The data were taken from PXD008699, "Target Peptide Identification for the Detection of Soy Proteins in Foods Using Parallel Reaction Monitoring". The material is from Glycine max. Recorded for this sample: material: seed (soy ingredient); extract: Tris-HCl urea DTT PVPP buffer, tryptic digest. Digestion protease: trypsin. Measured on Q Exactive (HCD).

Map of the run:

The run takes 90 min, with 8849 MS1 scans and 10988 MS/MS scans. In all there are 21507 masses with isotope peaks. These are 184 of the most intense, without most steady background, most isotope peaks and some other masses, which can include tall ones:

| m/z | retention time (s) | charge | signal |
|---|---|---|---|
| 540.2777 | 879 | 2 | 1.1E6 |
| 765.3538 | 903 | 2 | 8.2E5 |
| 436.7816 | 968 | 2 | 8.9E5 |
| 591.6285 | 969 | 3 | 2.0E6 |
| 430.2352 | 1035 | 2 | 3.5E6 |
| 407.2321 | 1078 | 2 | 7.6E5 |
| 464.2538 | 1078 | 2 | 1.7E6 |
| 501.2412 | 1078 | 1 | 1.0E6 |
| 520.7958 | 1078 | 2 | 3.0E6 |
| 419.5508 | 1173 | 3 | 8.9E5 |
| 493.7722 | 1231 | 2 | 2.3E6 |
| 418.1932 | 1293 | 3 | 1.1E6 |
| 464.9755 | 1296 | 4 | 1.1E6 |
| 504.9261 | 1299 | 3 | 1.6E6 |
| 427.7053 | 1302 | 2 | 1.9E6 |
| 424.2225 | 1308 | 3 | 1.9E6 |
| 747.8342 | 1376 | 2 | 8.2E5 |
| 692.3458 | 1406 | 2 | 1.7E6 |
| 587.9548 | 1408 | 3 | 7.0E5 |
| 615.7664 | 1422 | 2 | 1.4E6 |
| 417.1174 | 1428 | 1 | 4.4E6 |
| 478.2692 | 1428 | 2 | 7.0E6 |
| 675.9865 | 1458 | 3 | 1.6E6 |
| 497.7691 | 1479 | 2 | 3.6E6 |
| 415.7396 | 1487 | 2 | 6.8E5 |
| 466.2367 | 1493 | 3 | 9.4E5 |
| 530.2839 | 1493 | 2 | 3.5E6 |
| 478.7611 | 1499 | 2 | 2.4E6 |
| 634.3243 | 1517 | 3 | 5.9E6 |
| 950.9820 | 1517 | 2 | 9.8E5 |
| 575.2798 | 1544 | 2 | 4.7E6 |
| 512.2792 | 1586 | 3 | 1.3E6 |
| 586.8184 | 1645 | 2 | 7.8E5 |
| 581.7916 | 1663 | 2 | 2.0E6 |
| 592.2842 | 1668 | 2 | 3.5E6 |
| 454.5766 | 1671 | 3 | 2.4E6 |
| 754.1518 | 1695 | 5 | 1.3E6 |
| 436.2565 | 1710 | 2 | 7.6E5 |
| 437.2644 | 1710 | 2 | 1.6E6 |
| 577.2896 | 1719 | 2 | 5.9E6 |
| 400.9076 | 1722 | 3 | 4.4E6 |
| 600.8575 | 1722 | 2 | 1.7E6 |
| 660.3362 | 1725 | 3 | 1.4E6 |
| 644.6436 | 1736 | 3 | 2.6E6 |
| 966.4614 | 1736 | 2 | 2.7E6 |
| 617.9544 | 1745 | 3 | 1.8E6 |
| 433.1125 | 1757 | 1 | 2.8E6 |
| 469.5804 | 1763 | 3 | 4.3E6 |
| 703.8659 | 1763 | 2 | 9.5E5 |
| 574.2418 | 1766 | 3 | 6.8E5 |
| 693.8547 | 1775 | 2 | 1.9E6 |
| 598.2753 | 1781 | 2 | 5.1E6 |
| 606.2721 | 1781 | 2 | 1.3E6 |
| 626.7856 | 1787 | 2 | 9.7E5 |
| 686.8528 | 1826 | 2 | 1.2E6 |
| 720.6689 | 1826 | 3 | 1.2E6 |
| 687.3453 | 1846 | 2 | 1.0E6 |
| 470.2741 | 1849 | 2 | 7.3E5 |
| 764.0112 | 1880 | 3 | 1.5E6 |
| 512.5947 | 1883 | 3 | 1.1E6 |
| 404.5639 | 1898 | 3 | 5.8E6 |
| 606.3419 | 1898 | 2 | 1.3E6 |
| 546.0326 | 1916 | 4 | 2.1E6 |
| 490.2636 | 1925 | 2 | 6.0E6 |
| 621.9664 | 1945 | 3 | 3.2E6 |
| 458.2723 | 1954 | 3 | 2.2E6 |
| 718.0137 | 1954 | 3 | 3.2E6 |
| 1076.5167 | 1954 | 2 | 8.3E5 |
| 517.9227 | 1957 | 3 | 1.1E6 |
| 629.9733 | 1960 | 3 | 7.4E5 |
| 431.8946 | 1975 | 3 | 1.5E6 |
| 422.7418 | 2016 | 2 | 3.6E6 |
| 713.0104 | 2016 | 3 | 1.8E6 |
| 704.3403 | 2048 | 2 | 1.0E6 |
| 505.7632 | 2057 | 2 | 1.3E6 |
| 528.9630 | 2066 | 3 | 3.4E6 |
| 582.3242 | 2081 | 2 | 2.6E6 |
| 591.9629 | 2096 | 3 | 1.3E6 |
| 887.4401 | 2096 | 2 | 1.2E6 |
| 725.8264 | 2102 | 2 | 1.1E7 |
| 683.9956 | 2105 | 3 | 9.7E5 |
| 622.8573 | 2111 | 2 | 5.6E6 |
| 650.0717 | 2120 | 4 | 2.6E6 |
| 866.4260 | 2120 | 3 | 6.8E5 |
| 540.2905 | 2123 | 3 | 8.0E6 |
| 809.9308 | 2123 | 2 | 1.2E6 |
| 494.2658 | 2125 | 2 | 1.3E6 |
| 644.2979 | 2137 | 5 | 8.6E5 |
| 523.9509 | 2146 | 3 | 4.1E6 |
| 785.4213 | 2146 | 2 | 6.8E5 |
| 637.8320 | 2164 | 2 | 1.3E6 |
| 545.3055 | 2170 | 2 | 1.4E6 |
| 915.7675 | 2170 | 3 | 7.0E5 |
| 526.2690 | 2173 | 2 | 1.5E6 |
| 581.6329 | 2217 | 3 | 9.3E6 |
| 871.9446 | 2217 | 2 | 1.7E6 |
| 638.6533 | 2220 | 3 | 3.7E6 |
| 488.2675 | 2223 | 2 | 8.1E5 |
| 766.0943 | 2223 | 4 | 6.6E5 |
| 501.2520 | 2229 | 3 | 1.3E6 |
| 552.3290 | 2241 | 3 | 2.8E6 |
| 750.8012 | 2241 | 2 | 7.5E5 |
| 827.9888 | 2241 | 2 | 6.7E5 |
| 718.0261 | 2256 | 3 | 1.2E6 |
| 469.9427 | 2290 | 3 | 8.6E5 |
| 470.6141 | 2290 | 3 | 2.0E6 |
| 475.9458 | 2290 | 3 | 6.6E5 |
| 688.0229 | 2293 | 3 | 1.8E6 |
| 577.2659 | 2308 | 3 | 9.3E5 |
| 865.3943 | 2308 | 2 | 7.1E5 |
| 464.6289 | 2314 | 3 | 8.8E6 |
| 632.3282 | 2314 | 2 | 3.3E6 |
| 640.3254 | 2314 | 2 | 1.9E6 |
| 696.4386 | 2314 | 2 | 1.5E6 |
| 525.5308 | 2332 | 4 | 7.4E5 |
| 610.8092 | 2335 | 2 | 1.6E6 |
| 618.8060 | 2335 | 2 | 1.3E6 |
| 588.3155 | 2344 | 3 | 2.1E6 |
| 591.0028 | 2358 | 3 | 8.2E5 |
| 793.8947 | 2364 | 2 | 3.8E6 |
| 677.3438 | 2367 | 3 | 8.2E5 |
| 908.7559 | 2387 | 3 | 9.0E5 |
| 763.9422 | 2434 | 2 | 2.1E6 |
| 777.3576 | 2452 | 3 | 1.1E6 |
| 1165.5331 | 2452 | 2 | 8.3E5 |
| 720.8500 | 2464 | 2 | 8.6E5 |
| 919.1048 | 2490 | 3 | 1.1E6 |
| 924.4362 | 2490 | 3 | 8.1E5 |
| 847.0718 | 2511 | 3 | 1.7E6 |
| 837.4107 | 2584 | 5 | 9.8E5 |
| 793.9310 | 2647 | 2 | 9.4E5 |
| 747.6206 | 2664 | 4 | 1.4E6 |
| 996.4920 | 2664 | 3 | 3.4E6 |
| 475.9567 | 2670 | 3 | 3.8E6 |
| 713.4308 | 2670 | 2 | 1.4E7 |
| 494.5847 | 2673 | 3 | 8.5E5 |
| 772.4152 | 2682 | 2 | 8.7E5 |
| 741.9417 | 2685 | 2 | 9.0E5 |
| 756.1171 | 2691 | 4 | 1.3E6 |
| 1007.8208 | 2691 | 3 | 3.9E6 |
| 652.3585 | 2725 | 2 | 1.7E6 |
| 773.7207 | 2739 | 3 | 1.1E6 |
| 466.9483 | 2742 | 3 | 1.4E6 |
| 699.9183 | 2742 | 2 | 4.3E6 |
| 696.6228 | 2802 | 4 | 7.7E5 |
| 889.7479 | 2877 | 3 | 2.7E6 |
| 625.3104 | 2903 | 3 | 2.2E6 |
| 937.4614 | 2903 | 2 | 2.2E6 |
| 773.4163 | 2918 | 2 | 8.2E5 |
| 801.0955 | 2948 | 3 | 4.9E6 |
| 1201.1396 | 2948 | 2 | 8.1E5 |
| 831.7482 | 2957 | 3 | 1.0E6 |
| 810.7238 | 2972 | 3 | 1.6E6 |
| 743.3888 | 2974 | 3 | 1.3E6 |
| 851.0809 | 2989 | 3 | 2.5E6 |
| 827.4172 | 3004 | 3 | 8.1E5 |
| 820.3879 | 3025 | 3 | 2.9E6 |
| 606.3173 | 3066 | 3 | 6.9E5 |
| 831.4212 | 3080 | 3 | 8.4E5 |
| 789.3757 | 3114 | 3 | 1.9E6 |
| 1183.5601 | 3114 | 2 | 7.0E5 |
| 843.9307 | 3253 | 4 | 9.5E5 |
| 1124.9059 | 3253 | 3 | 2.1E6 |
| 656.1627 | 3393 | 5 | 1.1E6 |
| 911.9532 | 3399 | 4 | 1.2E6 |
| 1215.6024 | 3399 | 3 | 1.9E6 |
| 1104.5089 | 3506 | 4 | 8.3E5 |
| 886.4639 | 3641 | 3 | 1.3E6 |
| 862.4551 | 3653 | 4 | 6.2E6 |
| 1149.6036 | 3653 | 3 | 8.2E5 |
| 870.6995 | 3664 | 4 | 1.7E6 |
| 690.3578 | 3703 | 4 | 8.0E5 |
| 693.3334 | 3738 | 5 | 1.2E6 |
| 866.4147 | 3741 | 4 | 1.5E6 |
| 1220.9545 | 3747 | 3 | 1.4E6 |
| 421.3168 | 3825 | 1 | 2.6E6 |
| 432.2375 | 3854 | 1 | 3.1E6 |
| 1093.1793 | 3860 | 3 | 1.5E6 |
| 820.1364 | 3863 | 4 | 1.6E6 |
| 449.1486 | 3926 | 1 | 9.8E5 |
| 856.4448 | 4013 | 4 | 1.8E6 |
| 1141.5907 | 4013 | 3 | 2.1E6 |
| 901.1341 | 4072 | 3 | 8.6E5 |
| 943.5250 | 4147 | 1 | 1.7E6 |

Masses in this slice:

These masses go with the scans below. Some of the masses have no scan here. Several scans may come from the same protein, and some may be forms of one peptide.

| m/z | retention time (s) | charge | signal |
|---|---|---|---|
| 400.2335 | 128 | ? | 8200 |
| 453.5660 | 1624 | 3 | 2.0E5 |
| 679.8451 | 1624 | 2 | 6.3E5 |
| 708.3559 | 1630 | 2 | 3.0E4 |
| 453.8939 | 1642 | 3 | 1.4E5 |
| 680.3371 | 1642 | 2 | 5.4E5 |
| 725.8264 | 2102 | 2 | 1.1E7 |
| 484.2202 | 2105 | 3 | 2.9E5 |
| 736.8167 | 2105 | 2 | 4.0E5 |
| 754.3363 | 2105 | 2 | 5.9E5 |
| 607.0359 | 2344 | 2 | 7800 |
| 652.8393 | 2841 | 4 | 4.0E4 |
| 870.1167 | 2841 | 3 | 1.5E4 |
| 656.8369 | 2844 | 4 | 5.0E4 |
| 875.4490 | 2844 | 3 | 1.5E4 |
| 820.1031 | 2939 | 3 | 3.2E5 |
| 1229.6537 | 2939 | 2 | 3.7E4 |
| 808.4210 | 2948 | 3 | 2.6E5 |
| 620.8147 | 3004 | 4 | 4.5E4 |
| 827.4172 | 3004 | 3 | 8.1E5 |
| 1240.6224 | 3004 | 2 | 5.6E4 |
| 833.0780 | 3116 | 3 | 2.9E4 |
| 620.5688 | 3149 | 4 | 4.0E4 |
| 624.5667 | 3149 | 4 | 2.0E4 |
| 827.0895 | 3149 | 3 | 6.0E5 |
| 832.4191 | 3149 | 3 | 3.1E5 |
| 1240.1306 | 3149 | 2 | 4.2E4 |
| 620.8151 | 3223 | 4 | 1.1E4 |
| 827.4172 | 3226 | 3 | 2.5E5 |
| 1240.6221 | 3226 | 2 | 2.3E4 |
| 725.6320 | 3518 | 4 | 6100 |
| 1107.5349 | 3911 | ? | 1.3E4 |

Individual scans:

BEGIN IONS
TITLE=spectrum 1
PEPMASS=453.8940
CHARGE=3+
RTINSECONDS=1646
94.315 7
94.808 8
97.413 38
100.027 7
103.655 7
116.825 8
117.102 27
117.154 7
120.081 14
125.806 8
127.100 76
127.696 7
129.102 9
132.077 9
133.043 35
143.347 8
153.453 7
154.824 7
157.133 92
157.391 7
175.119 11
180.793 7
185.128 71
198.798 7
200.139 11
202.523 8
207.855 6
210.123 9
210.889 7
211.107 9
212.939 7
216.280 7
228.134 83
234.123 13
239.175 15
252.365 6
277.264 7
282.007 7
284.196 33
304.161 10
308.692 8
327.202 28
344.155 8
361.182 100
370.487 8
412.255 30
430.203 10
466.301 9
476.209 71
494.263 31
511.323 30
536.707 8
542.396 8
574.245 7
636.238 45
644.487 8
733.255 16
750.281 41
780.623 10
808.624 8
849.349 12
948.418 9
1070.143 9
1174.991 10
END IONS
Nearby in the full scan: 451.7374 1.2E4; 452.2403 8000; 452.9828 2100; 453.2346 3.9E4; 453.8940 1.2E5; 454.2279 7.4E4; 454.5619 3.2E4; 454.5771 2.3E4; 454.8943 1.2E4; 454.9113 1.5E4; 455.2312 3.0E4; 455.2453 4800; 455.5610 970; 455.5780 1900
Match: ALVQVVNC(cam)N(deam)GER (99%)
From: Glycinin G2 (GY2, P04405) (or a close relative)
Fragment ions: 361.182 is y3, 157.133 is a2, 228.134 is internal-VQ, 476.209 is y4, 185.128 is b2, 636.238 is y5, 750.281 is y6, 133.043 is C(cam) immonium, 284.196 is b3, 412.255 is b4, 511.323 is b5, 327.202 is internal-VQV, 733.255 is y6-NH3, 849.349 is y7, 200.139 is internal-VQ-CO, 175.119 is y1, 304.161 is y2, 948.418 is y8, 344.155 is y3-NH3

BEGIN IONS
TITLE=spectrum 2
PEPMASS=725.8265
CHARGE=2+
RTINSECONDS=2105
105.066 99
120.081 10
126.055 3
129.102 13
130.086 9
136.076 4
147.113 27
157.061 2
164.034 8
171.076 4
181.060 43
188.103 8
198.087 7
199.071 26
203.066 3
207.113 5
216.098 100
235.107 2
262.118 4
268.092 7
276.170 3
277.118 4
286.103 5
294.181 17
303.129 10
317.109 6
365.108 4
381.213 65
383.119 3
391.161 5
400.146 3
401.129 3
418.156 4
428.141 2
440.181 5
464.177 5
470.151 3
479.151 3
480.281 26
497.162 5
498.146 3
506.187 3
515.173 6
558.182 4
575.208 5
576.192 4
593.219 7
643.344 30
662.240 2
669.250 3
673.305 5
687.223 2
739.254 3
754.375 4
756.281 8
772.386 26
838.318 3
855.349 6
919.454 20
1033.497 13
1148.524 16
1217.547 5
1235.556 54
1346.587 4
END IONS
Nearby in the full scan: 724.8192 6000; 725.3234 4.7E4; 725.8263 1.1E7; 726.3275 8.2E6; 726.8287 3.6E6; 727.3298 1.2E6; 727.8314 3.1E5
Match: SQSDNFEYVSFK (99%)
From: Glycinin G2 (GY2, P04405) (or a close relative)
Fragment ions: 216.098 is b2, 381.213 is y3, 1235.556 is y10, 643.344 is y5, 147.113 is y1, 199.071 is b2-NH3, 772.386 is y6, 480.281 is y4, 919.454 is y7, 294.181 is y2, 1148.524 is y9, 1033.497 is y8, 129.102 is y1-H2O, 303.129 is b3, 120.081 is F immonium, 130.086 is y1-NH3, 188.103 is a2, 198.087 is b2-H2O, 515.173 is b5-NH3, 317.109 is internal-SDN, 673.305 is y11-H2O(2+), 207.113 is internal-SF-CO, 1217.547 is y10-H2O, 286.103 is b3-NH3, 440.181 is internal-FEY, 391.161 is internal-NFE, 464.177 is internal-SDNF, 262.118 is internal-NF, 754.375 is y6-H2O, 418.156 is b4, 1346.587 is y11-NH3, 277.118 is internal-FE, 136.076 is Y immonium, 506.187 is internal-DNFE, 276.170 is y2-H2O, 400.146 is b4-H2O, 401.129 is b4-NH3, 203.066 is internal-SD, 662.240 is b6-NH3, 235.107 is internal-SF

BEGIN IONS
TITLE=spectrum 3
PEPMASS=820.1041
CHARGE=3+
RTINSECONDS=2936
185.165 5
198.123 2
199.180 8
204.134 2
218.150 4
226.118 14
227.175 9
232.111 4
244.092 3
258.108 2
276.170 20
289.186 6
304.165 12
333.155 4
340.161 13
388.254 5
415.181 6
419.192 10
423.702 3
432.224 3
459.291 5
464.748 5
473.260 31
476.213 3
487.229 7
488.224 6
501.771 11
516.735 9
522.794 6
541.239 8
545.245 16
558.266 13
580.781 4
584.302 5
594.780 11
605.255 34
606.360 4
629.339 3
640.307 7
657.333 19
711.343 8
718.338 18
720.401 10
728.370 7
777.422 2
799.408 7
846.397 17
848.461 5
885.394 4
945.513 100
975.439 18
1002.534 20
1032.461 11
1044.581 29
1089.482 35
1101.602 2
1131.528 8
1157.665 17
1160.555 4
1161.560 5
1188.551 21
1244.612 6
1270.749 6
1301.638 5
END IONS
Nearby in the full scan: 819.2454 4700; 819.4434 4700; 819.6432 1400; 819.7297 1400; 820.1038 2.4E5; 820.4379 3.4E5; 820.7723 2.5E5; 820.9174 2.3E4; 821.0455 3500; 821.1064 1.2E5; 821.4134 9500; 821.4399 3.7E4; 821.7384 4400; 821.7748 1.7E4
Match: (cam)-VFDGELQEGGVLIVPQNFAVAAK (75%)
From: Glycinin G2 (GY2, P04405), if the peptide is right
Fragment ions: 945.513 is y9, 1089.482 is b10, 605.255 is b5, 473.260 is y9(2+), 1044.581 is y10, 1188.551 is b11, 276.170 is a2, 657.333 is internal-PQNFAV, 718.338 is b6, 975.439 is b8, 846.397 is b7, 1157.665 is y11, 226.118 is internal-PQ, 558.266 is internal-PQNFA, 340.161 is internal-PQN, 304.165 is b2, 1032.461 is b9, 419.192 is b3, 720.401 is y7, 227.175 is internal-LI, 199.180 is internal-LI-CO, 487.229 is internal-PQNF, 289.186 is y3, 1270.749 is y12, 522.794 is y10(2+), 415.181 is internal-DGEL, 1301.638 is b12, 459.291 is y5, 388.254 is y4, 464.748 is y9-NH3(2+), 848.461 is y8, 1161.560 is a11 13C, 1160.555 is a11, 606.360 is y6, 218.150 is y2, 333.155 is internal-NFA, 244.092 is internal-EGG, 432.224 is internal-NFAV, 476.213 is b4, 258.108 is internal-QE, 198.123 is internal-PQ-CO

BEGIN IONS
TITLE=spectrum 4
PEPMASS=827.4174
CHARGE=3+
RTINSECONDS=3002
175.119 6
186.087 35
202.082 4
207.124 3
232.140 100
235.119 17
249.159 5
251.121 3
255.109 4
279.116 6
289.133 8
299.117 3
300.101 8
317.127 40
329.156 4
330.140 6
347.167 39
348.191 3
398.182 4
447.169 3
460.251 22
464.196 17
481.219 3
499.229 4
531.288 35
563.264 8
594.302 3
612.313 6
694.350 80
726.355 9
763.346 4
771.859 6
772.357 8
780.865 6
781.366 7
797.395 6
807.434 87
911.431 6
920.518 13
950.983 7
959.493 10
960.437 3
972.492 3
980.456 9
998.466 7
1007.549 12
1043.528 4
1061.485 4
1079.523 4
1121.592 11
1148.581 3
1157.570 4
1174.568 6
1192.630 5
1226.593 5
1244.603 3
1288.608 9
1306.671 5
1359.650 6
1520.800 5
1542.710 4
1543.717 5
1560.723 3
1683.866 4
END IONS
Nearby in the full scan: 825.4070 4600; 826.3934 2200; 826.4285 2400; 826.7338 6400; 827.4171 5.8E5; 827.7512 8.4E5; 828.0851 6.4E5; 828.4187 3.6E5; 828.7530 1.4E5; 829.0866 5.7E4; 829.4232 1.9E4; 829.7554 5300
Match: NAMFVPHYTLNANSIIYALN(deam)GR (99%)
From: Glycinin G2 (GY2, P04405)
Fragment ions: 232.140 is y2, 807.434 is y7, 694.350 is y6, 317.127 is b3, 347.167 is y3, 531.288 is y5, 186.087 is b2, 460.251 is y4, 235.119 is internal-PH, 464.196 is b4, 920.518 is y8, 1007.549 is y9, 1121.592 is y10, 959.493 is y17(2+), 726.355 is internal-PHYTLN, 1288.608 is b11, 289.133 is a3, 563.264 is b5, 300.101 is b3-NH3, 772.357 is b14-NH3(2+), 950.983 is y17-NH3(2+), 781.366 is b14(2+) 13C, 175.119 is y1, 279.116 is internal-MF, 1174.568 is b10, 1359.650 is b12, 330.140 is y3-NH3, 612.313 is internal-PHYTL, 771.859 is b14-H2O(2+), 780.865 is b14(2+), 1520.800 is y14, 1543.717 is b14-H2O 13C, 1192.630 is y11, 1306.671 is y12, 499.229 is internal-PHYT, 1683.866 is y15, 398.182 is internal-PHY, 1542.710 is b14-H2O, 202.082 is internal-NS, 1061.485 is b9, 329.156 is y3-H2O, 1560.723 is b14, 447.169 is b4-NH3, 348.191 is internal-IYA, 960.437 is b8, 251.121 is internal-MF-CO, 207.124 is internal-PH-CO, 299.117 is b3-H2O

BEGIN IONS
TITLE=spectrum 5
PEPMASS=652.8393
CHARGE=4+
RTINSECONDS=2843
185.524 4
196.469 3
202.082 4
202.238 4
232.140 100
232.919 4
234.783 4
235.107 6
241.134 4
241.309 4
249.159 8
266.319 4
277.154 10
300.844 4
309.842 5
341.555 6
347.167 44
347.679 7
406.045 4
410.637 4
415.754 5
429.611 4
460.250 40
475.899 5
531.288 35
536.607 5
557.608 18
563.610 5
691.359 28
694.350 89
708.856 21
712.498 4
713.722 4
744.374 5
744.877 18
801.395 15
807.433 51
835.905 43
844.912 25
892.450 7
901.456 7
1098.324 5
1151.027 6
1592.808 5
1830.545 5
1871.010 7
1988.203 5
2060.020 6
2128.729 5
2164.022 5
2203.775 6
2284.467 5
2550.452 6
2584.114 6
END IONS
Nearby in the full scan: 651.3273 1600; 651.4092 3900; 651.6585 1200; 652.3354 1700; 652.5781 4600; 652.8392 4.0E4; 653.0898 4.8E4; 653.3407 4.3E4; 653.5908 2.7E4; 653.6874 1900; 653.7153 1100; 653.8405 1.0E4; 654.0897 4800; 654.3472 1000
Relative to scan 4, the neutral mass is about 128.10 Da heavier. Recurring here: scan 4's y2, y3, y4, y5, y6 and y7. Shifted by that mass, divided by the ion's charge: scan 4's b5 to 691.359 (b6 here), b14(2+) to 844.912 (b15(2+) here).
Match: KNAMFVPHYTLNANSIIYALN(deam)GR (99%)
From: Glycinin G2 (GY2, P04405)
Fragment ions: 232.140 is y2, 694.350 is y6, 807.433 is y7, 347.167 is y3, 835.905 is b15-H2O(2+), 460.250 is y4, 531.288 is y5, 691.359 is b6, 844.912 is b15(2+), 708.856 is b12(2+), 801.395 is b14(2+), 277.154 is internal-IY, 249.159 is internal-IY-CO, 347.679 is y6(2+), 892.450 is b16-H2O(2+), 901.456 is b16(2+), 235.107 is internal-YA, 2060.020 is b18-H2O, 744.374 is b13(2+), 563.610 is b15(3+), 202.082 is internal-NS

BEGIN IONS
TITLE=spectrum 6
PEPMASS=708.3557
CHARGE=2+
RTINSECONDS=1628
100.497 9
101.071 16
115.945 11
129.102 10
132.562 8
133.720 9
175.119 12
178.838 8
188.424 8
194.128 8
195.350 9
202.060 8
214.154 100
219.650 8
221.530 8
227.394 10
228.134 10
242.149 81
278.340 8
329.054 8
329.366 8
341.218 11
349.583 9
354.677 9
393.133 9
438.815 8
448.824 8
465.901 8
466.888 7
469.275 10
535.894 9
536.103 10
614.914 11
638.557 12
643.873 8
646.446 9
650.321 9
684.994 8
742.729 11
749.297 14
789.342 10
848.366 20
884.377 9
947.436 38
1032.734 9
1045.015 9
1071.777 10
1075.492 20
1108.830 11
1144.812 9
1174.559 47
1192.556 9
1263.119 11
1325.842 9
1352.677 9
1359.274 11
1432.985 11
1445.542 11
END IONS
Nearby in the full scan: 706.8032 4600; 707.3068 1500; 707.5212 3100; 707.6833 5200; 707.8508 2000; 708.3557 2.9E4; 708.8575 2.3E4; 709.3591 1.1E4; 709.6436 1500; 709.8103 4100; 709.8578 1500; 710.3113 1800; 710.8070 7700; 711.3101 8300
Match: (cam)-ALVQVVNC(cam)NGER (65%)
From: Glycinin G2 (GY2, P04405) (or a close relative), if the peptide is right
Fragment ions: 214.154 is a2, 242.149 is b2, 1174.559 is y10, 947.436 is y8, 848.366 is y7, 1075.492 is y9, 101.071 is a1, 749.297 is y6, 175.119 is y1, 341.218 is b3, 228.134 is internal-VQ, 469.275 is b4

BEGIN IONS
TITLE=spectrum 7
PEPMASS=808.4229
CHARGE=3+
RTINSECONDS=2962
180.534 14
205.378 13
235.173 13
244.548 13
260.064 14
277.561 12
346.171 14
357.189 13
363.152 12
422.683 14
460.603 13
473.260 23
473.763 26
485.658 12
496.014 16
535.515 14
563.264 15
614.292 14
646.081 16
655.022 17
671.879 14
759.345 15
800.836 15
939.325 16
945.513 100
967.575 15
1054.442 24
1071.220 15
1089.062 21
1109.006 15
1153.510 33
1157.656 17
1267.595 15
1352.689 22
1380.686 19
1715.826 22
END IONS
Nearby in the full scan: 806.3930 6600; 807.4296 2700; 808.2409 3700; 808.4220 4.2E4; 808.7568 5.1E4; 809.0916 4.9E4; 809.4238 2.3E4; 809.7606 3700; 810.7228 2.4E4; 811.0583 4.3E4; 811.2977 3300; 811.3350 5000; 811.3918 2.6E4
Match: VFDGELQEGGVLIVPQNFAVAAK with a sodium ion in place of a proton (+21.982 Da); the site is not settled (40%)
From: Glycinin G2 (GY2, P04405), if the peptide is right
Fragment ions: 945.513 is y9, 1153.510 is b11, 473.763 is y9(2+) 13C, 1054.442 is b10, 473.260 is y9(2+), 1089.062 is y21(2+), 1157.656 is y11

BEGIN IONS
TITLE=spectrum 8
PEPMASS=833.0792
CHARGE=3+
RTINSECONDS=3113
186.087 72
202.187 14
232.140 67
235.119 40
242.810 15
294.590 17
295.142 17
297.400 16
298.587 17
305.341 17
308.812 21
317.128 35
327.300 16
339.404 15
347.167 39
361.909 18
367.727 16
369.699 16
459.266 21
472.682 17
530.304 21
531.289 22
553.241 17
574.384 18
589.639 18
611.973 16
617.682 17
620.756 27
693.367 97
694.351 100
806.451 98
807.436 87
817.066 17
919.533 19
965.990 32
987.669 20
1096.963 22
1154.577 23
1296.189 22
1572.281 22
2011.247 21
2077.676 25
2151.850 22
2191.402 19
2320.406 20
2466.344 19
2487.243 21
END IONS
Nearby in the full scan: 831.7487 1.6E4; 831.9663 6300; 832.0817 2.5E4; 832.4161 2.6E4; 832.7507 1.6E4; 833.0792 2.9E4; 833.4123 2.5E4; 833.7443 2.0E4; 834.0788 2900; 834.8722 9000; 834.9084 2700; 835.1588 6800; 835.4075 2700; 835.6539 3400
Match: NAM(ox)FVPHYTLN(deam)ANSIIYALN(deam)GR (25%); or NAM(ox)FVPHYTLN(deam)ANSIIYALNGR with an M+1 precursor (20%); or NAM(ox)FVPHYTLN(deam)AN(deam)SIIYALNGR (15%); or NAM(ox)FVPHYTLNAN(deam)SIIYALN(deam)GR (10%)
From: Glycinin G2 (GY2, P04405), if the peptide is right
Fragment ions (best match): 694.351 is y6, 807.436 is y7, 186.087 is b2, 232.140 is y2, 347.167 is y3, 531.289 is y5

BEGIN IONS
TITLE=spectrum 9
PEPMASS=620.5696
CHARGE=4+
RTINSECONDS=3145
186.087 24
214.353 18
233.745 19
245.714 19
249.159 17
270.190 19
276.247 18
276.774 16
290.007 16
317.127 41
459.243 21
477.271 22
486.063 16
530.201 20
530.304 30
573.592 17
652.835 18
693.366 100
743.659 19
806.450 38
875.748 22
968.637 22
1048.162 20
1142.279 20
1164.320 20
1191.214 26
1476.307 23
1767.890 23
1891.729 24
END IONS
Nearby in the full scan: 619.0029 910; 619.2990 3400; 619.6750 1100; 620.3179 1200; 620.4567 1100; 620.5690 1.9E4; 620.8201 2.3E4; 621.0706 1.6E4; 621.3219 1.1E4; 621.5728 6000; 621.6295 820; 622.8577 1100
Relative to scan 4, the neutral mass is about 0.98 Da lighter. The peaks in common include scan 4's b2 and b3. Moved by the same mass: that scan's y5 to 530.304, y6 to 693.366, y7 to 806.450.
Match: NAMFVPHYTLNANSIIYALNGR (60%)
From: Glycinin G2 (GY2, P04405), if the peptide is right
Fragment ions: 693.366 is y6, 317.127 is b3, 806.450 is y7, 530.304 is y5, 186.087 is b2, 477.271 is internal-SIIY

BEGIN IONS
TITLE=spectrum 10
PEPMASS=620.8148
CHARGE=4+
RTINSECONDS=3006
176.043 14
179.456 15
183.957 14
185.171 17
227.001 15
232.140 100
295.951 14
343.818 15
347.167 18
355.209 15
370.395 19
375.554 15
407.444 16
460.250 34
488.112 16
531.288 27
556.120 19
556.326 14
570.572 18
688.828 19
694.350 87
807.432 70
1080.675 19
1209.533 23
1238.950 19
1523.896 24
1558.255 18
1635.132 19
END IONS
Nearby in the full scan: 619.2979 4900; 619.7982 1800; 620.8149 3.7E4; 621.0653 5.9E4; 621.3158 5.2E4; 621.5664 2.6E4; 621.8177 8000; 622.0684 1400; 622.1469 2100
The same neutral mass as scan 4, at another charge and at about the same time. Recurring here: scan 4's y2, y3, y4, y5, y6 and y7.
Match: NAMFVPHYTLNANSIIYALN(deam)GR (90%)
From: Glycinin G2 (GY2, P04405)
Fragment ions: 232.140 is y2, 694.350 is y6, 807.432 is y7, 460.250 is y4, 531.288 is y5, 347.167 is y3

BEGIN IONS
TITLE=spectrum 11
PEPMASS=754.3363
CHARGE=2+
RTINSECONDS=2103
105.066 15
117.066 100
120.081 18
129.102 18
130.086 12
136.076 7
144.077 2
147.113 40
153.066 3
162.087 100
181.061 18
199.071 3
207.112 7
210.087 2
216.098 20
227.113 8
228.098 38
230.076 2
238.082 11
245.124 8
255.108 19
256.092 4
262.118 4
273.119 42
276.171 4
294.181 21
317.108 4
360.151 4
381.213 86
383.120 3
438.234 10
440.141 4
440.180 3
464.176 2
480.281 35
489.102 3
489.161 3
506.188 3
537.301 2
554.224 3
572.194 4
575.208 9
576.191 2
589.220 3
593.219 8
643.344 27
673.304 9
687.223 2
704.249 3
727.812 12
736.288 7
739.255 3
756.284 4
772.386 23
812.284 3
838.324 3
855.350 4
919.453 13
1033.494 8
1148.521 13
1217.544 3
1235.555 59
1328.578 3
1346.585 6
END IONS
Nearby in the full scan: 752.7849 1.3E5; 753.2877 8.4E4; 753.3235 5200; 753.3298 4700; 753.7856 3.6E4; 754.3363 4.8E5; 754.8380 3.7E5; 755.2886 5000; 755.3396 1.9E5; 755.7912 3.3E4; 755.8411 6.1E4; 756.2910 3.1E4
Against scan 2, the neutral mass is about 57.02 Da heavier. The peaks in common include that scan's y3, y4, y5, y6, y7, y8, y9 and y10. Moved by the same mass: that scan's b2 to 273.119, b3 to 360.151.
Match: (cam)-SQSDNFEYVSFK (70%)
From: Glycinin G2 (GY2, P04405) (or a close relative), if the peptide is right
Fragment ions: 117.066 is a1, 381.213 is y3, 1235.555 is y10, 273.119 is b2, 147.113 is y1, 480.281 is y4, 643.344 is y5, 772.386 is y6, 294.181 is y2, 216.098 is internal-QS, 255.108 is b2-H2O, 129.102 is y1-H2O, 120.081 is F immonium, 919.453 is y7, 1148.521 is y9, 130.086 is y1-NH3, 673.304 is y11-H2O(2+), 1033.494 is y8, 245.124 is a2, 136.076 is Y immonium, 736.288 is b6, 1346.585 is y11-NH3, 317.108 is internal-SDN, 262.118 is internal-NF, 360.151 is b3, 276.171 is y2-H2O, 572.194 is b5-NH3, 256.092 is b2-NH3, 506.188 is internal-DNFE, 1217.544 is y10-H2O, 440.180 is internal-FEY, 554.224 is internal-NFEY, 589.220 is b5, 464.176 is internal-SDNF, 230.076 is internal-DN

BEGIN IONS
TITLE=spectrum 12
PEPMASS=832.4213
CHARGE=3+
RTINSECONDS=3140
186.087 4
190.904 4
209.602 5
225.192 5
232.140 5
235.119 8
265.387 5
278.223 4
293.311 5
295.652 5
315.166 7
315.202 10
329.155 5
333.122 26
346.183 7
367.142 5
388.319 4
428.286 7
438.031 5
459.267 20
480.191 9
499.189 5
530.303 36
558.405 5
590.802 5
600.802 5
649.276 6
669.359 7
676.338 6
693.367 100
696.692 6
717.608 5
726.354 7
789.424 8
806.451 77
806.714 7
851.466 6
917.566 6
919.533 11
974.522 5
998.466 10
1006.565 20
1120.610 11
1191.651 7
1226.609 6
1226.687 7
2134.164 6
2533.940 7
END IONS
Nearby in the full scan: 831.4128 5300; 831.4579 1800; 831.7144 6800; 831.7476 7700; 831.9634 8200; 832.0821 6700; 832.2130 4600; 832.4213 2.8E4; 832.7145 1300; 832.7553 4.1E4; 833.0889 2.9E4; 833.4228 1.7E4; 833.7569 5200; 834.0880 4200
Match: NAM(ox)FVPHYTLNANSIIYALNGR (99%)
From: Glycinin G2 (GY2, P04405)
Fragment ions: 693.367 is y6, 806.451 is y7, 530.303 is y5, 333.122 is b3, 459.267 is y4, 1006.565 is y9, 1120.610 is y10, 919.533 is y8, 480.191 is b4, 235.119 is internal-PH, 789.424 is y7-NH3, 1191.651 is y11, 315.166 is internal-NSI, 346.183 is y3, 726.354 is internal-PHYTLN, 676.338 is y6-NH3, 232.140 is y2, 329.155 is y3-NH3, 186.087 is b2

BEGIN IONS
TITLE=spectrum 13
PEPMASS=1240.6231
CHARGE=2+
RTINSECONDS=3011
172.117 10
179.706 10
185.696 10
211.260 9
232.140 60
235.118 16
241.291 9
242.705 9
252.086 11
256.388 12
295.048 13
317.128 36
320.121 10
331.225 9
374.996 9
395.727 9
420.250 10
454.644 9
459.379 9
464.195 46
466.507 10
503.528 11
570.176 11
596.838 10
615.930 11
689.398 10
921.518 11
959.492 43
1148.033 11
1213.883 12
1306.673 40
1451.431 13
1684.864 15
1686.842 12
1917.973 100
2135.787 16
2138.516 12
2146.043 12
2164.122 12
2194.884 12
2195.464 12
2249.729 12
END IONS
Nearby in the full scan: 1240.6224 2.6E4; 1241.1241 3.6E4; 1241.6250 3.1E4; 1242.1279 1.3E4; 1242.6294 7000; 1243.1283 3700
The same neutral mass as scan 4, at another charge and at about the same time. Shared peaks include that scan's b3, b4, y2, y12 and y17(2+).
Match: NAMFVPHYTLNANSIIYALN(deam)GR (60%)
From: Glycinin G2 (GY2, P04405), if the peptide is right
Fragment ions: 1917.973 is y17, 232.140 is y2, 464.195 is b4, 959.492 is y17(2+), 1306.673 is y12, 317.128 is b3, 235.118 is internal-PH, 2164.122 is y19

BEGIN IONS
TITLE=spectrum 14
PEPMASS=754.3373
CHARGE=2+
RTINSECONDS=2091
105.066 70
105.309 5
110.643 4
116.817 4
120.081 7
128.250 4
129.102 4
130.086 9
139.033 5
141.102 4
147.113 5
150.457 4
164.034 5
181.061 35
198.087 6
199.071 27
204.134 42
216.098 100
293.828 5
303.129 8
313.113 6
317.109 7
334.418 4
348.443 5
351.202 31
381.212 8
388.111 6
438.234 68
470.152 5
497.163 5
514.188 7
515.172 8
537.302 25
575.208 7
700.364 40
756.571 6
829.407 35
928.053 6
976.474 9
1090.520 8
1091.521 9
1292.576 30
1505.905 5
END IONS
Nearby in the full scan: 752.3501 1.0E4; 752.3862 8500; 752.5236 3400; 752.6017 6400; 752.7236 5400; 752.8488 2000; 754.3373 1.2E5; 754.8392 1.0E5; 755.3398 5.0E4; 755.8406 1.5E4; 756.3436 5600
Match: unidentified

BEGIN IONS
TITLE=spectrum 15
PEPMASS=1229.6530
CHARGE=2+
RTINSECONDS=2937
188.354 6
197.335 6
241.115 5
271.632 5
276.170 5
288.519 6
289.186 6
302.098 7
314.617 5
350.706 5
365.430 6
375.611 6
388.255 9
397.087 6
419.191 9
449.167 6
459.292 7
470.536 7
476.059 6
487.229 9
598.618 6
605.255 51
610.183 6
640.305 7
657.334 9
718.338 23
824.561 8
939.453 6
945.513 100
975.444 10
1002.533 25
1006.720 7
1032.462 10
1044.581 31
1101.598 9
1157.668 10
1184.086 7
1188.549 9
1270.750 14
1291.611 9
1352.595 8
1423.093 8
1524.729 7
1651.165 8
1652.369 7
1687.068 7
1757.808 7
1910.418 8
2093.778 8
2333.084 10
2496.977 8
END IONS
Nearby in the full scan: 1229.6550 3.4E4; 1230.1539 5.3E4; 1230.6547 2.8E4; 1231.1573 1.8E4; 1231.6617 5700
Match: (cam)-VFDGELQEGGVLIVPQNFAVAAK (75%)
From: Glycinin G2 (GY2, P04405), if the peptide is right
Fragment ions: 945.513 is y9, 605.255 is b5, 1044.581 is y10, 718.338 is b6, 1270.750 is y12, 1032.462 is b9, 1157.668 is y11, 975.444 is b8, 1188.549 is b11, 388.255 is y4, 487.229 is internal-PQNF, 419.191 is b3, 657.334 is internal-PQNFAV, 302.098 is internal-DGE, 459.292 is y5, 449.167 is internal-FDGE, 289.186 is y3, 276.170 is a2

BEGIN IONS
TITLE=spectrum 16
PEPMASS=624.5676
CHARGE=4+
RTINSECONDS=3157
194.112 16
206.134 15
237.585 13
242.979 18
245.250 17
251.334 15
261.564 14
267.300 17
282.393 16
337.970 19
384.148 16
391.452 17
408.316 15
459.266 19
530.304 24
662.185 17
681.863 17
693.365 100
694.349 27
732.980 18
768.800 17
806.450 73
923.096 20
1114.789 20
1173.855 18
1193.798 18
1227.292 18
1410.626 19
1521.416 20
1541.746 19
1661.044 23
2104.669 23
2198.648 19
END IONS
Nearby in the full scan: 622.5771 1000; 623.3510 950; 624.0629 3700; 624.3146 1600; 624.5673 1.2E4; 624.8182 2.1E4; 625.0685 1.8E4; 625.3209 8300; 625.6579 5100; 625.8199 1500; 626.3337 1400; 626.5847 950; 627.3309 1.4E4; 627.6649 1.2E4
The same neutral mass as scan 12, at another charge and at about the same time. Recurring here: scan 12's y4, y5, y6 and y7.
Match: NAM(ox)FVPHYTLNANSIIYALNGR (60%)
From: Glycinin G2 (GY2, P04405), if the peptide is right
Fragment ions: 693.365 is y6, 806.450 is y7, 530.304 is y5, 459.266 is y4

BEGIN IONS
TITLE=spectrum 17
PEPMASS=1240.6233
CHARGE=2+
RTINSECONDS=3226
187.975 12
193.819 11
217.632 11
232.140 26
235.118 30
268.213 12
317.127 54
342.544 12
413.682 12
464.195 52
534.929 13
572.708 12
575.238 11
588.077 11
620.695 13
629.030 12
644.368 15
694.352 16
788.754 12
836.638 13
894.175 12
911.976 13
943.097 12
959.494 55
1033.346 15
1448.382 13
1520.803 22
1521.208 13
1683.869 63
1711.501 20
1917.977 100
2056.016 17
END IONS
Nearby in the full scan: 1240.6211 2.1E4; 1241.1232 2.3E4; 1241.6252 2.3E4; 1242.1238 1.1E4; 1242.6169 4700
Same neutral mass as scan 4, at another charge, but 4 min later. The peaks in common include that scan's b3, b4, y2, y6, y14, y15 and y17(2+).
Match: NAMFVPHYTLNANSIIYALN(deam)GR (85%)
From: Glycinin G2 (GY2, P04405)
Fragment ions: 1917.977 is y17, 1683.869 is y15, 959.494 is y17(2+), 317.127 is b3, 464.195 is b4, 235.118 is internal-PH, 232.140 is y2, 1520.803 is y14, 694.352 is y6

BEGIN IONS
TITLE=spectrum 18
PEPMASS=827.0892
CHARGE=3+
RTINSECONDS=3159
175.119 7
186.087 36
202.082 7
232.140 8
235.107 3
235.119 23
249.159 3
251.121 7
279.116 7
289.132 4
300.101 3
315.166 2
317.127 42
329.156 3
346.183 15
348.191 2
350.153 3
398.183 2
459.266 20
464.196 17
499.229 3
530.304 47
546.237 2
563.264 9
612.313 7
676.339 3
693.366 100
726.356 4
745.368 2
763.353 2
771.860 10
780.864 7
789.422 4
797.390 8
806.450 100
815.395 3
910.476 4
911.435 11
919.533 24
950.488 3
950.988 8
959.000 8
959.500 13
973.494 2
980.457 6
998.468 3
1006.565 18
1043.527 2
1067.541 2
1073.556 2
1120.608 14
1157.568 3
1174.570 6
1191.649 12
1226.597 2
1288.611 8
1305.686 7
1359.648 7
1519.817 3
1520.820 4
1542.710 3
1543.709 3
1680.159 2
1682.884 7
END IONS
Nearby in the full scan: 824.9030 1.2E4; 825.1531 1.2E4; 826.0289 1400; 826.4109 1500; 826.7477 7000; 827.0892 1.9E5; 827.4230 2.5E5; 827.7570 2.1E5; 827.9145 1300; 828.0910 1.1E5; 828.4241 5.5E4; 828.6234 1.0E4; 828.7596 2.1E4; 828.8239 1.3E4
Relative to scan 10, the neutral mass is about 0.98 Da lighter. The peaks in common include that scan's y2. Moved by the same mass: that scan's y3 to 346.183, y4 to 459.266, y5 to 530.304, y6 to 693.366, y7 to 806.450.
Match: NAMFVPHYTLNANSIIYALNGR (99%)
From: Glycinin G2 (GY2, P04405)
Fragment ions: 806.450 is y7, 693.366 is y6, 530.304 is y5, 317.127 is b3, 186.087 is b2, 919.533 is y8, 235.119 is internal-PH, 459.266 is y4, 1006.565 is y9, 464.196 is b4, 346.183 is y3, 1120.608 is y10, 959.500 is y17(2+) 13C, 1191.649 is y11, 771.860 is b14-H2O(2+), 563.264 is b5, 1288.611 is b11, 232.140 is y2, 959.000 is y17(2+), 175.119 is y1, 1305.686 is y12, 1359.648 is b12, 202.082 is internal-NS, 780.864 is b14(2+), 612.313 is internal-PHYTL, 251.121 is internal-MF-CO, 279.116 is internal-MF, 1682.884 is y15, 1174.570 is b10, 289.132 is a3, 1520.820 is y14 13C, 910.476 is y16(2+), 726.356 is internal-PHYTLN, 789.422 is y7-NH3, 1543.709 is b14-NH3, 950.488 is y17-NH3(2+), 300.101 is b3-NH3, 1542.710 is b14-H2O, 499.229 is internal-PHYT, 350.153 is internal-AMF, 676.339 is y6-NH3, 329.156 is y3-NH3, 1519.817 is y14, 235.107 is internal-YA, 546.237 is b5-NH3, 315.166 is internal-NSI, 348.191 is internal-IYA, 1067.541 is b19(2+), 1073.556 is y19-NH3(2+), 398.183 is internal-PHY

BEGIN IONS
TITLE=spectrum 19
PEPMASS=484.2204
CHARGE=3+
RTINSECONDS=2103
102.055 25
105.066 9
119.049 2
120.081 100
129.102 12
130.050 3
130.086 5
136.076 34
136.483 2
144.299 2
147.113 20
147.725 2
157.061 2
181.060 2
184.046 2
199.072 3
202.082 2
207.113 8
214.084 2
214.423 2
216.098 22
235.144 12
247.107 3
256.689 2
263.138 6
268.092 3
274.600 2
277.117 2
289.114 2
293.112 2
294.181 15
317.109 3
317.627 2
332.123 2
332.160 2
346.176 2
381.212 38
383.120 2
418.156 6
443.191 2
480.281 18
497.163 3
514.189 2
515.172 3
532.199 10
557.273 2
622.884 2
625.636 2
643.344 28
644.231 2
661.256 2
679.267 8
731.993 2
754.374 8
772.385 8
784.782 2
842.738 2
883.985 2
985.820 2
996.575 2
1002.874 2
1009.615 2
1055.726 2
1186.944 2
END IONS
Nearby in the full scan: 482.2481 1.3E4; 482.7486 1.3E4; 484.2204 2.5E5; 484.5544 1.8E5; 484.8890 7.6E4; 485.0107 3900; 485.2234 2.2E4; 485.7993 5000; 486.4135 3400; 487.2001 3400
The same neutral mass as scan 2, at another charge and at about the same time. Shared peaks include scan 2's b2, b4, y1, y2, y3, y4, y5 and y6.
Match: SQSDNFEYVSFK (99%)
From: Glycinin G2 (GY2, P04405) (or a close relative)
Fragment ions: 120.081 is F immonium, 381.212 is y3, 136.076 is Y immonium, 643.344 is y5, 102.055 is E immonium, 216.098 is b2, 147.113 is y1, 480.281 is y4, 294.181 is y2, 129.102 is y1-H2O, 235.144 is internal-YV-CO, 532.199 is b5, 754.374 is y6-H2O, 679.267 is b6, 772.385 is y6, 263.138 is internal-YV, 418.156 is b4, 130.086 is y1-NH3, 515.172 is b5-NH3, 317.109 is internal-SDN, 199.072 is b2-NH3, 293.112 is internal-EY, 661.256 is b6-H2O, 514.189 is b5-H2O, 277.117 is internal-FE

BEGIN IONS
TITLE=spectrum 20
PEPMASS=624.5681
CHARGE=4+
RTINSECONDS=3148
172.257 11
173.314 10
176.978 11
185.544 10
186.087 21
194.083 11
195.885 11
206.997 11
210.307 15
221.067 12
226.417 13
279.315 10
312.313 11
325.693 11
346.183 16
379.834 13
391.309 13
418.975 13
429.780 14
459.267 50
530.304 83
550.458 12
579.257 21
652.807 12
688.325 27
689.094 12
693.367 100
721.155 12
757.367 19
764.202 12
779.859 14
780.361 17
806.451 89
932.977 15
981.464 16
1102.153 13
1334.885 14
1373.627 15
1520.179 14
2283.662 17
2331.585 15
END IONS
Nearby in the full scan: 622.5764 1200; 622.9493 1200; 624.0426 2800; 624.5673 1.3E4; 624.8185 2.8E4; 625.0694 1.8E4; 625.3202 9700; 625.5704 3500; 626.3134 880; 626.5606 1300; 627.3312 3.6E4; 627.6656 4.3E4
The same neutral mass as scan 12, in a different charge state and at about the same time. The peaks in common include scan 12's b2, y3, y4, y5, y6 and y7.
Match: NAM(ox)FVPHYTLNANSIIYALNGR (90%)
From: Glycinin G2 (GY2, P04405)
Fragment ions: 693.367 is y6, 806.451 is y7, 530.304 is y5, 459.267 is y4, 688.325 is b12(2+), 579.257 is b5, 186.087 is b2, 780.361 is b14-H2O(2+) 13C, 346.183 is y3, 779.859 is b14-H2O(2+), 652.807 is b11(2+)

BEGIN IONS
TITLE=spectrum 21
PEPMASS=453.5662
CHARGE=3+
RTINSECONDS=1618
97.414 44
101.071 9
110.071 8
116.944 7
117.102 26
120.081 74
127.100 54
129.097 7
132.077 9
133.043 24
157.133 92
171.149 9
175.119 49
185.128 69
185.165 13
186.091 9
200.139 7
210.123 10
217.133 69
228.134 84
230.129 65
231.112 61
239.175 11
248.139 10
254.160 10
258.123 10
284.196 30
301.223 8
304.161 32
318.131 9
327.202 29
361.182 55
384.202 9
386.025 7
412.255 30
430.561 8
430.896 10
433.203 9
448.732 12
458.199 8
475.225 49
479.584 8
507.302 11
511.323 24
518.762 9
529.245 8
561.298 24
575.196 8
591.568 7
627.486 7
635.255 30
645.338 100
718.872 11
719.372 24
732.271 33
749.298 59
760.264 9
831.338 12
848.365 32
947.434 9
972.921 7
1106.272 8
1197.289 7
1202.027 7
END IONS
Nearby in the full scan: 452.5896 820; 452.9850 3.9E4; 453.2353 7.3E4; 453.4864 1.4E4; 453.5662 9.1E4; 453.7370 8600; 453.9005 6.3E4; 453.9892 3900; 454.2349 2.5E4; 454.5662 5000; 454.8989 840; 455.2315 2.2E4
Against scan 1, the neutral mass is about 0.98 Da lighter. Recurring here: that scan's b2, b3, b4, b5, y1, y2 and y3. Shifted by that mass: that scan's y4 to 475.225, y5 to 635.255, y6 to 749.298, y7 to 848.365, y8 to 947.434.
Match: ALVQVVNC(cam)NGER (99%)
From: Glycinin G2 (GY2, P04405) (or a close relative)
Fragment ions: 157.133 is a2, 185.128 is b2, 749.298 is y6, 361.182 is y3, 475.225 is y4, 175.119 is y1, 732.271 is y6-NH3, 848.365 is y7, 304.161 is y2, 635.255 is y5, 412.255 is b4, 284.196 is b3, 327.202 is internal-VQV, 511.323 is b5, 133.043 is C(cam) immonium, 831.338 is y7-NH3, 318.131 is y5(2+), 101.071 is Q immonium, 947.434 is y8, 458.199 is y4-NH3, 529.245 is y9-H2O(2+)

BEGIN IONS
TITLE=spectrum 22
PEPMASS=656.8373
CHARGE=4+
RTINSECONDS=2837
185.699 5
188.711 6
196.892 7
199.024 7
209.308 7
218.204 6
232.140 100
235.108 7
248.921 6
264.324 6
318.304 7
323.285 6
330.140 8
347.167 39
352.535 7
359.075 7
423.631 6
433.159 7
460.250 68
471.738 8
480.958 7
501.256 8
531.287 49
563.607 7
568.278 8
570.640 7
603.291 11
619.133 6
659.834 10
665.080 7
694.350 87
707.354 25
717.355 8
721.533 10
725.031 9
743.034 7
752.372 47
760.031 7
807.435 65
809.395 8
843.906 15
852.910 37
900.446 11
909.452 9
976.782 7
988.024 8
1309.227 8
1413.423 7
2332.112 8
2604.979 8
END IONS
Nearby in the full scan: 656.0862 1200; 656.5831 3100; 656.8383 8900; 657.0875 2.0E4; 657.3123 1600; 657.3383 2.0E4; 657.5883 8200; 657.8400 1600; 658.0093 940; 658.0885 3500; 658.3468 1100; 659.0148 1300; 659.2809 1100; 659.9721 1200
Against scan 5, the neutral mass is about 15.99 Da heavier. Shared peaks include that scan's y2, y3, y4, y5, y6 and y7. Shifted by that mass, divided by the ion's charge: that scan's b6 to 707.354, b13(2+) to 752.372, b14(2+) to 809.395, b15(2+) to 852.910, b16(2+) to 909.452.
Match: KNAM(ox)FVPHYTLNANSIIYALN(deam)GR (99%)
From: Glycinin G2 (GY2, P04405)
Fragment ions: 232.140 is y2, 694.350 is y6, 460.250 is y4, 807.435 is y7, 531.287 is y5, 752.372 is b13(2+), 347.167 is y3, 852.910 is b15(2+), 707.354 is b6, 843.906 is b15-H2O(2+), 603.291 is b10(2+), 900.446 is b16-H2O(2+), 659.834 is b11(2+), 909.452 is b16(2+), 809.395 is b14(2+), 330.140 is y3-NH3, 235.108 is internal-YA

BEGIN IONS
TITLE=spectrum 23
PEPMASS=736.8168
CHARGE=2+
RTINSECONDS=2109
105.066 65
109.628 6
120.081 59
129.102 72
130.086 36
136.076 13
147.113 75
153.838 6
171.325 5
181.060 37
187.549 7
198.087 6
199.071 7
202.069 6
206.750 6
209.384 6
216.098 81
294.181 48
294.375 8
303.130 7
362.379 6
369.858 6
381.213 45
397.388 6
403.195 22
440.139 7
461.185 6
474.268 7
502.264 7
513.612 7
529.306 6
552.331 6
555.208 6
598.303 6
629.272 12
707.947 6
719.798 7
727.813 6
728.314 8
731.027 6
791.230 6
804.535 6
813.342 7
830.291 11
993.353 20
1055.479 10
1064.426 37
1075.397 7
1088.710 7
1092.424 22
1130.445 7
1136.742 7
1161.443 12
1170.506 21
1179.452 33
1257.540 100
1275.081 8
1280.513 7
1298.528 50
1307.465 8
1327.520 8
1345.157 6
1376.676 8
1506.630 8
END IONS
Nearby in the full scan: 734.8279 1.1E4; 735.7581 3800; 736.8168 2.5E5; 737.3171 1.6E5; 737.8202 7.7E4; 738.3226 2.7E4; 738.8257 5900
Compared with scan 19, the neutral mass is about 21.98 Da heavier. Shared peaks include scan 19's b2, y1, y2 and y3. Shifted by that mass: scan 19's b4 to 440.139.
Match: SQSDNFEYVSFK with a sodium ion in place of a proton (+21.982 Da); the site is not settled (90%)
From: Glycinin G2 (GY2, P04405) (or a close relative)
Fragment ions: 1257.540 is y10, 216.098 is b2, 147.113 is y1, 129.102 is y1-H2O, 120.081 is F immonium, 294.181 is y2, 381.213 is y3, 1064.426 is a9, 130.086 is y1-NH3, 1179.452 is b10, 1092.424 is b9, 1170.506 is y9, 993.353 is b8, 136.076 is Y immonium, 629.272 is y10(2+), 1161.443 is b10-H2O, 830.291 is b7, 728.314 is prec-H2O(2+) 13C, 440.139 is b4, 303.130 is b3, 199.071 is b2-NH3, 1075.397 is b9-NH3, 727.813 is prec-H2O(2+), 198.087 is b2-H2O

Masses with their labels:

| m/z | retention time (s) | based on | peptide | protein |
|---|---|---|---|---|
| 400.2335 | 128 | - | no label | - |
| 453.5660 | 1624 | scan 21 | ALVQVVNC(cam)NGER | GY2 (or a close relative) |
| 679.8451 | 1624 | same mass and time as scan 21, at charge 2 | ALVQVVNC(cam)NGER | GY2 (or a close relative) |
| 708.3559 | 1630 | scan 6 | (cam)-ALVQVVNC(cam)NGER (uncertain) | GY2 (or a close relative), if the peptide is right |
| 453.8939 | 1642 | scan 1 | ALVQVVNC(cam)N(deam)GER | GY2 (or a close relative) |
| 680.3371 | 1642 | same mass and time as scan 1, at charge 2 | ALVQVVNC(cam)N(deam)GER | GY2 (or a close relative) |
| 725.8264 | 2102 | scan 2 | SQSDNFEYVSFK | GY2 (or a close relative) |
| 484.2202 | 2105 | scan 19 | SQSDNFEYVSFK | GY2 (or a close relative) |
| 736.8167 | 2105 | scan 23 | SQSDNFEYVSFK with a sodium ion in place of a proton (+21.982 Da); the site is not settled | GY2 (or a close relative) |
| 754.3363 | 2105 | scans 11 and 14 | (cam)-SQSDNFEYVSFK (uncertain) | GY2 (or a close relative), if the peptide is right |
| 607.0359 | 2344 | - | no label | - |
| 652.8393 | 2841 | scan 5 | KNAMFVPHYTLNANSIIYALN(deam)GR | GY2 |
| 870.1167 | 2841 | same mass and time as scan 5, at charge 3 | KNAMFVPHYTLNANSIIYALN(deam)GR | GY2 |
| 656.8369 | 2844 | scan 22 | KNAM(ox)FVPHYTLNANSIIYALN(deam)GR | GY2 |
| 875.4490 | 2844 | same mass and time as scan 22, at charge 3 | KNAM(ox)FVPHYTLNANSIIYALN(deam)GR | GY2 |
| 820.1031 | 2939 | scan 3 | (cam)-VFDGELQEGGVLIVPQNFAVAAK (uncertain) | GY2, if the peptide is right |
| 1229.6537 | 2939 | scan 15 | (cam)-VFDGELQEGGVLIVPQNFAVAAK (uncertain) | GY2, if the peptide is right |
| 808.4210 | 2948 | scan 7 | VFDGELQEGGVLIVPQNFAVAAK + a sodium ion in place of a proton (+21.982 Da) (site open) (only a guess) | GY2, if the peptide is right |
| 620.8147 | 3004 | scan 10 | NAMFVPHYTLNANSIIYALN(deam)GR | GY2 |
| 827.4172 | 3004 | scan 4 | NAMFVPHYTLNANSIIYALN(deam)GR | GY2 |
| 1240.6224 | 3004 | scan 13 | NAMFVPHYTLNANSIIYALN(deam)GR (uncertain) | GY2, if the peptide is right |
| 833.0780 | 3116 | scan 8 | NAM(ox)FVPHYTLN(deam)ANSIIYALN(deam)GR (only a guess) | GY2, if the peptide is right |
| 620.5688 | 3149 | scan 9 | NAMFVPHYTLNANSIIYALNGR (uncertain) | GY2, if the peptide is right |
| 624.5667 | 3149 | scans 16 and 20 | NAM(ox)FVPHYTLNANSIIYALNGR | GY2 |
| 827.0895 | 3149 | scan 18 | NAMFVPHYTLNANSIIYALNGR | GY2 |
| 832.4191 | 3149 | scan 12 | NAM(ox)FVPHYTLNANSIIYALNGR | GY2 |
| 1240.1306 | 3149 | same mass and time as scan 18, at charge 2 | NAMFVPHYTLNANSIIYALNGR | GY2 |
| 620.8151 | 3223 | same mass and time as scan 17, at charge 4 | NAMFVPHYTLNANSIIYALN(deam)GR | GY2 |
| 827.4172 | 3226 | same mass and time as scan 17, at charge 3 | NAMFVPHYTLNANSIIYALN(deam)GR | GY2 |
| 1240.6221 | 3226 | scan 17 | NAMFVPHYTLNANSIIYALN(deam)GR | GY2 |
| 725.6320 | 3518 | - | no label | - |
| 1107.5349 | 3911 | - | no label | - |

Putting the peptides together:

- Scans 1, 2, 4, 5, 10, 12, 17, 18, 19, 20, 21, 22 and 23: 4 peptides of Glycinin G2 (GY2, P04405). These scans cover residues 356-390 and 414-425 of its 485 residues. 2 of the peptides could also come from a close relative. Scans 3, 6, 7, 8, 9, 11, 13, 15 and 16 may belong here too.